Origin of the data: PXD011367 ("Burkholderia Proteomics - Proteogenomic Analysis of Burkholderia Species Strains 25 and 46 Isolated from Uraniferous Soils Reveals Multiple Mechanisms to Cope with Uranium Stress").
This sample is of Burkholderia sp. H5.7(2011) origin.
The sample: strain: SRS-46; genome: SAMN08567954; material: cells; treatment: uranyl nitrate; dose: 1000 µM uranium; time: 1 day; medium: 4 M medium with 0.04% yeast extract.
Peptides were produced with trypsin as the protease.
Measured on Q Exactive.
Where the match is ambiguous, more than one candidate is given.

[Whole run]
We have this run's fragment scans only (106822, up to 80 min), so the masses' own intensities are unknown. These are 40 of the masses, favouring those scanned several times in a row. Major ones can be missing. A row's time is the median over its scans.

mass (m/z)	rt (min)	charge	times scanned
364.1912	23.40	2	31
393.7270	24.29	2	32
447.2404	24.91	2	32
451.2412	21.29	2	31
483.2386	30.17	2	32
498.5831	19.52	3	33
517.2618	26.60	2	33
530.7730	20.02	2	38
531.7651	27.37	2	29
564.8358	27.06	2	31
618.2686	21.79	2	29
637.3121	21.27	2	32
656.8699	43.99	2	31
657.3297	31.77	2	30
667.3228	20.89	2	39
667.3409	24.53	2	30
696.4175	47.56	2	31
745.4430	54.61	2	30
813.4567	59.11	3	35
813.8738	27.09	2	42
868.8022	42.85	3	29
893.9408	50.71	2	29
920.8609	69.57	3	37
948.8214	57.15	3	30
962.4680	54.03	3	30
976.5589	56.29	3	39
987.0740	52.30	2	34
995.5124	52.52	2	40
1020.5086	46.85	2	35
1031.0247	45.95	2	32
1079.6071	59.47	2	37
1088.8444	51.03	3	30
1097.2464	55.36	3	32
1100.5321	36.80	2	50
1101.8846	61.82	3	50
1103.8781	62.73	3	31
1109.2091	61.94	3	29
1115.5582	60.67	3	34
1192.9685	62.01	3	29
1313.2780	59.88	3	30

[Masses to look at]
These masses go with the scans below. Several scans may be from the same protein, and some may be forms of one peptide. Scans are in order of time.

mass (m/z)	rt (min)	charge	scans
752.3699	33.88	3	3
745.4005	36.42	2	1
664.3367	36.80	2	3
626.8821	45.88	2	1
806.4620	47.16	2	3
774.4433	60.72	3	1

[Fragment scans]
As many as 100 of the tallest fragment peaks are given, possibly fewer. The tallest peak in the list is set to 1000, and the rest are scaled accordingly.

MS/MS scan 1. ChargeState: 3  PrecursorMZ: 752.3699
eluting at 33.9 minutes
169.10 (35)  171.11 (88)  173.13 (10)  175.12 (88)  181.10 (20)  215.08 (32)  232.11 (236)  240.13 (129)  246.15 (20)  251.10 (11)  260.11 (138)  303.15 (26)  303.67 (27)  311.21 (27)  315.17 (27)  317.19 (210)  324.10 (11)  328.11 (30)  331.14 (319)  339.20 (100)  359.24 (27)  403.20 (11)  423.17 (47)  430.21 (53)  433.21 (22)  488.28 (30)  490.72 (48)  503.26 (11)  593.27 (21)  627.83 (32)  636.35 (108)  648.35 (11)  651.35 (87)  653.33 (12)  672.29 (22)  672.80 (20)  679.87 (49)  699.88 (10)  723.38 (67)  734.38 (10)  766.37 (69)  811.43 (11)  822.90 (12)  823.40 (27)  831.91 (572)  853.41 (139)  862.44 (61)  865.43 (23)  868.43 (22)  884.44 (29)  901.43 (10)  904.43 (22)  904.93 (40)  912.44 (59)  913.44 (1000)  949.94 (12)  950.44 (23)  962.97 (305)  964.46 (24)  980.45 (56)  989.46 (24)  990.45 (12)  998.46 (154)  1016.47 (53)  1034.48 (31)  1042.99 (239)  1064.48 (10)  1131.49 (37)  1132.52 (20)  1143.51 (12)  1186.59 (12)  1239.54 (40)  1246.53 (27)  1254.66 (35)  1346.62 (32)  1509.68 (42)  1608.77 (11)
Matched peaks: y1 +R 175.12 | y2 +A 246.15 | y3 +A 317.19 | y5 +AD 503.26 | y8 +PVY 862.44 | y12(2+) 636.35 | y13(2+) +S 679.87 | y14(2+) +S 723.38 | y16(2+) +C(cam)G 831.91 | y17(2+) +Y 913.44 | y18(2+) +V 962.97 | y19(2+) +C(cam) 1042.99 | b2 +AV 171.11 | b3 +C(cam) 331.14 | b4 +V 430.21 | b5 +Y 593.27 | b17(2+) 912.44 | y12-17 1254.66 | y12-17(2+) 627.83 | y16-18(2+) 822.90 | y16-17(2+) 823.40 | y17-18(2+) 904.43 | y17-17(2+) 904.93 | y19-17(2+) 1034.48 | a3 303.15 | int VC(cam)-28 232.11 | int VC(cam) 260.11 | int YC(cam) 324.10 | int C(cam)VY 423.17
Sequence: AVC(cam)VYC(cam)GSSPGVRPVYADAAR
Assignment confidence: 0.90
From: Cytokinin riboside 5'-monophosphate phosphoribohydrolase (WS90_34555, A0A103Z2R1, Burkholderia cepacia)

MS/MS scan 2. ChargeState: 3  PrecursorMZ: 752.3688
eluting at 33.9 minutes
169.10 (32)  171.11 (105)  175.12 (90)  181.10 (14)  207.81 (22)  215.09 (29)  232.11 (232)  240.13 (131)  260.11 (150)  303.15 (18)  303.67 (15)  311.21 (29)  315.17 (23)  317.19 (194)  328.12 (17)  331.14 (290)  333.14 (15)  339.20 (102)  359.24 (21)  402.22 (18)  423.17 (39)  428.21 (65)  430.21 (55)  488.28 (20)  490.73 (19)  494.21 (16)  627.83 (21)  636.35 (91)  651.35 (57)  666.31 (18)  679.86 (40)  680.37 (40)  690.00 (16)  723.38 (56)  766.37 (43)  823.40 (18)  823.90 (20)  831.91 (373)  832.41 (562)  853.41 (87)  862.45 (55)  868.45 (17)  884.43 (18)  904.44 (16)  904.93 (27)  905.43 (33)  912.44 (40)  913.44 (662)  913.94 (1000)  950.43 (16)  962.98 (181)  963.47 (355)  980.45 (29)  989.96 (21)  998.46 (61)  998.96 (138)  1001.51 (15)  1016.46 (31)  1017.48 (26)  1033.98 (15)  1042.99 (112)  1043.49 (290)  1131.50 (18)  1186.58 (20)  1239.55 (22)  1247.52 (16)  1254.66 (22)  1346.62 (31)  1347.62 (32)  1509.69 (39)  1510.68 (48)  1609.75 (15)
Same precursor as scan 1 and at about the same time. The peaks in common include that scan's y8, y12(2+), y13(2+), y14(2+), y16(2+), y17(2+), y18(2+) and y19(2+).
Matched peaks: y1 +R 175.12 | y3 +AA 317.19 | y8 862.45 | y12(2+) 636.35 | y13(2+) +S 679.86 | y14(2+) +S 723.38 | y16(2+) +C(cam)G 831.91 | y17(2+) +Y 913.44 | y18(2+) +V 962.98 | y19(2+) +C(cam) 1042.99 | b2 +AV 171.11 | b3 +C(cam) 331.14 | b4 +V 430.21 | b17(2+) 912.44 | y9-17 1001.51 | y12-17 1254.66 | y12-17(2+) 627.83 | y16-17(2+) 823.40 | y17-18(2+) 904.44 | y17-17(2+) 904.93 | y19-18(2+) 1033.98 | a3 303.15 | a4 402.22 | int C(cam)VY 423.17 | y13(2+) isotope 680.37 | y16-17(2+) isotope 823.90 | y16(2+) isotope 832.41 | y17-17(2+) isotope 905.43 | y17(2+) isotope 913.94 | y18(2+) isotope 963.47
Sequence: AVC(cam)VYC(cam)GSSPGVRPVYADAAR
Assignment confidence: 0.90
From: Cytokinin riboside 5'-monophosphate phosphoribohydrolase (WS90_34555, A0A103Z2R1, Burkholderia cepacia)

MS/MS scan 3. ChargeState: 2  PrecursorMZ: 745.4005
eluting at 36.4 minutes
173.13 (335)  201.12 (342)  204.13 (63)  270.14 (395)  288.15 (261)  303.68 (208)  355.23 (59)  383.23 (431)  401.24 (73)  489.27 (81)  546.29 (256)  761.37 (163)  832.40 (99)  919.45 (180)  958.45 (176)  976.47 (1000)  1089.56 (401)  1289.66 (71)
Matched peaks: y2 +GK 204.13 | y5 +PST 489.27 | y6 +G 546.29 | y8 +TN 761.37 | y9 +A 832.40 | y10 +S 919.45 | y11 +G 976.47 | y12 +L 1089.56 | y14 +SL 1289.66 | b2 +SL 201.12 | b3 +S 288.15 | b4 +L 401.24 | y11-18 958.45 | b3-18 270.14 | b4-18 383.23 | a2 173.13
Sequence: SLSLLGSATNGPSTGK
Assignment confidence: 0.99
From: Glycosyl hydrolase family 92 domain-containing protein (WJ68_25170, A0ABD4DVY4, Burkholderia ubonensis)

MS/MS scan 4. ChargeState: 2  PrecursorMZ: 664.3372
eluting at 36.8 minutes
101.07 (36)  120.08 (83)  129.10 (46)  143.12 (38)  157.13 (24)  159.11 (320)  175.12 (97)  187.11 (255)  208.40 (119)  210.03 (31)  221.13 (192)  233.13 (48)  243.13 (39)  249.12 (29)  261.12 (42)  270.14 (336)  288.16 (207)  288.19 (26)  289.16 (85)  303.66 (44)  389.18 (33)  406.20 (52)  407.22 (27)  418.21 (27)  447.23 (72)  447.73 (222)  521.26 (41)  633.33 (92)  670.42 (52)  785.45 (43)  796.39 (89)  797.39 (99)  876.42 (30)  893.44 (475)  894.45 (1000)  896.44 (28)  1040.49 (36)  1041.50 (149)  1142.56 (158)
Matched peaks: y1 +R 175.12 | y4 +SSG 406.20 | y6 +QV 633.33 | y7 +Y 796.39 | y8 +P 893.44 | y8(2+) 447.23 | b2 +SV 187.11 | b3 +T 288.16 | y4-17 389.18 | y8-17 876.42 | b3-18 270.14 | a2 159.11 | int TF-28 221.13 | int PY-28 233.13 | int TF 249.12 | int PY 261.12 | Q immonium 101.07 | F immonium 120.08
Sequence: SVTFPYQVSSGR
Assignment confidence: 0.99
From: Glycosyl hydrolase family 92 domain-containing protein (WJ68_25170, A0ABD4DVY4, Burkholderia ubonensis)

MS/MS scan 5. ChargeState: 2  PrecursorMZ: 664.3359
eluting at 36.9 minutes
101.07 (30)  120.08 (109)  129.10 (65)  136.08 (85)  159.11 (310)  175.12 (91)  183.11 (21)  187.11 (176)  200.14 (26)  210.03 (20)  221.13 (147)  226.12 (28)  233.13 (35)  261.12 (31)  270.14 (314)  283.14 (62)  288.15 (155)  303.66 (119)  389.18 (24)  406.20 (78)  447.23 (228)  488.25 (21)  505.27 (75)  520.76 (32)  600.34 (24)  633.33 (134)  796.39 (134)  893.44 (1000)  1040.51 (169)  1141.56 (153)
The same precursor as scan 4 and at about the same time. The peaks in common include scan 4's b2, b3, y1, y4, y6, y7, y8 and y8(2+).
Matched peaks: y1 +R 175.12 | y4 +SSG 406.20 | y5 +V 505.27 | y6 +Q 633.33 | y7 +Y 796.39 | y8 +P 893.44 | y8(2+) 447.23 | y9 +F 1040.51 | y9(2+) 520.76 | y10 +T 1141.56 | b2 +SV 187.11 | b3 +T 288.15 | y4-17 389.18 | b3-18 270.14 | a2 159.11 | int PY-28 233.13 | int PY 261.12 | Q immonium 101.07 | F immonium 120.08 | Y immonium 136.08
Sequence: SVTFPYQVSSGR
Assignment confidence: 0.99
From: Glycosyl hydrolase family 92 domain-containing protein (WJ68_25170, A0ABD4DVY4, Burkholderia ubonensis)

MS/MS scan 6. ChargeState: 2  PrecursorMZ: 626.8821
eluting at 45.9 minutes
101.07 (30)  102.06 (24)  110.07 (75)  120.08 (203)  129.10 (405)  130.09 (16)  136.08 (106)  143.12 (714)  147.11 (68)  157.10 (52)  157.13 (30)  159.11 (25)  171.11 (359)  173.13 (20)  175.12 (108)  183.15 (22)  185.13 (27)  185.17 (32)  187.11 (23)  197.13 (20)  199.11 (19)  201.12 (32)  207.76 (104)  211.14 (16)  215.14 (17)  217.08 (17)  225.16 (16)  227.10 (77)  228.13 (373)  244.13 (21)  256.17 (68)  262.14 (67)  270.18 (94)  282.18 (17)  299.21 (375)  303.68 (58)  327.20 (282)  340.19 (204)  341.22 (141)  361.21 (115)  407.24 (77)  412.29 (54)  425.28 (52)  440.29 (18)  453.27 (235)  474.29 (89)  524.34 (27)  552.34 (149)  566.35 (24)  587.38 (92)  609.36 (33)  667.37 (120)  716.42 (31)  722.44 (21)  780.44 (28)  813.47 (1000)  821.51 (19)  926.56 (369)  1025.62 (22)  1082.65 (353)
Matched peaks: y1 +K 147.11 | y2 +D 262.14 | y3 +V 361.21 | y4 +L 474.29 | y5 +L 587.38 | y6 +E 716.42 | y7 +P 813.47 | y7(2+) 407.24 | y8 +I 926.56 | y9 +V 1025.62 | y10 +G 1082.65 | b2 +AV 171.11 | b3 +G 228.13 | b4 +V 327.20 | b5 +I 440.29 | y1-18 129.10 | y1-17 130.09 | y2-18 244.13 | a2 143.12 | a4 299.21 | a5 412.29 | int VG 157.10 | int IP-28 183.15 | int PE-28 199.11 | int IP 211.14 | int PE 227.10 | int VGV 256.17 | int GVI 270.18 | int IPE 340.19 | int IPEL 453.27 | int PELLV 552.34 | E immonium 102.06
Sequence: AVGVIPELLVDK
Assignment confidence: 0.99
From: Cytokinin riboside 5'-monophosphate phosphoribohydrolase (WS90_34555, A0A103Z2R1, Burkholderia cepacia)

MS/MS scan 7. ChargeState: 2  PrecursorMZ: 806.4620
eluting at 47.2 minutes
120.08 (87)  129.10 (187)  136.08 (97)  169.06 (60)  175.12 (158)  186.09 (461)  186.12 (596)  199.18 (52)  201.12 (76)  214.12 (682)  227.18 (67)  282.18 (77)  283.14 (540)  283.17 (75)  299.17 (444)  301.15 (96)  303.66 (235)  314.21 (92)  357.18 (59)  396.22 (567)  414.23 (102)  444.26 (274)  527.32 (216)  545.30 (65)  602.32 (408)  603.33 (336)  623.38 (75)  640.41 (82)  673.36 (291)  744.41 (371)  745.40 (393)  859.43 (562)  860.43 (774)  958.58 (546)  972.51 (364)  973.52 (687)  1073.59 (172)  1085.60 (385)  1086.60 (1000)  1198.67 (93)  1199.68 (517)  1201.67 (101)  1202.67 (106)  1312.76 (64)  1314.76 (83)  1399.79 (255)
Matched peaks: y1 +R 175.12 | y4 +PTA 444.26 | y5 +T 545.30 | y6 +G 602.32 | y7 +A 673.36 | y8 +A 744.41 | y9 +D 859.43 | y10 +L 972.51 | y11 +L 1085.60 | y12 +I 1198.67 | b2 +NV 214.12 | b3 +S 301.15 | b4 +L 414.23 | b5 +I 527.32 | b6 +L 640.41 | b3-18 283.14 | b4-18 396.22 | b6-17 623.38 | a2 186.12 | int LI-28 199.18 | int SL 201.12 | int LI 227.18 | int SLI 314.21 | int GTPT 357.18
Sequence: NVSLILLDAAGTPTAR
Assignment confidence: 0.99
From: Phage tail protein (WJ68_12370, A0A104SDT6, Burkholderia ubonensis)

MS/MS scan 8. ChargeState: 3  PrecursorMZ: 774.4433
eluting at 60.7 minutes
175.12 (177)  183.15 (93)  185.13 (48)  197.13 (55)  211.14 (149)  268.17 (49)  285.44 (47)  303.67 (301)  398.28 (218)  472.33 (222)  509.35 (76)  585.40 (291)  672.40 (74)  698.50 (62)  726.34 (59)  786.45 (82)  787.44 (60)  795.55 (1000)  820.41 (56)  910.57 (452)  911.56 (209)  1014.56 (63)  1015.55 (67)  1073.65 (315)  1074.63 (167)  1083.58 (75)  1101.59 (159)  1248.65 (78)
Matched peaks: y1 +R 175.12 | y4 +ALL 472.33 | y5 +I 585.40 | y6 +L 698.50 | y7 +P 795.55 | y7(2+) 398.28 | y8 +D 910.57 | y9 +Y 1073.65 | b5 509.35 | b6 +Y 672.40 | b7 +N 786.45 | b9 +ID 1014.56 | b10 +S 1101.59 | b11 +F 1248.65 | b10-18 1083.58 | int PL-28 183.15 | int AI 185.13 | int PV 197.13 | int PL 211.14 | int PVA 268.17
Sequence: KPVAIYNIDSFYDPLIALLR
Assignment confidence: 0.65
Alternative assignments: KPVALYNIDSFYDPLIALLR, 0.25
Leucine and isoleucine cannot be told apart here.
From: Cytokinin riboside 5'-monophosphate phosphoribohydrolase (WS90_34555, A0A103Z2R1, Burkholderia cepacia)

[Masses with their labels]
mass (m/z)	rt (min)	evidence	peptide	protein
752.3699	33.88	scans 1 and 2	AVC(cam)VYC(cam)GSSPGVRPVYADAAR	Cytokinin riboside 5'-monophosphate phosphoribohydrolase (A0A103Z2R1)
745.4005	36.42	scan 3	SLSLLGSATNGPSTGK	Glycosyl hydrolase family 92 domain-containing protein (A0ABD4DVY4)
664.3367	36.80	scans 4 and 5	SVTFPYQVSSGR	Glycosyl hydrolase family 92 domain-containing protein (A0ABD4DVY4)
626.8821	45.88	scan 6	AVGVIPELLVDK	Cytokinin riboside 5'-monophosphate phosphoribohydrolase (A0A103Z2R1)
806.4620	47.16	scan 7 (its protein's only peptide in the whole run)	NVSLILLDAAGTPTAR	Phage tail protein (A0A104SDT6) (rests on one peptide)
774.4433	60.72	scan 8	KPVAIYNIDSFYDPLIALLR (I or L uncertain)	Cytokinin riboside 5'-monophosphate phosphoribohydrolase (A0A103Z2R1)

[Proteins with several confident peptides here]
- Scans 1, 2, 6 and 8: 3 peptides of Cytokinin riboside 5'-monophosphate phosphoribohydrolase (WS90_34555, A0A103Z2R1, Burkholderia cepacia). These scans cover residues 3-23, 60-71 and 128-147 of its 193 residues.
- Scans 3, 4 and 5: 2 peptides of Glycosyl hydrolase family 92 domain-containing protein (WJ68_25170, A0ABD4DVY4, Burkholderia ubonensis). These scans cover residues 245-260 and 331-342 of its 352 residues.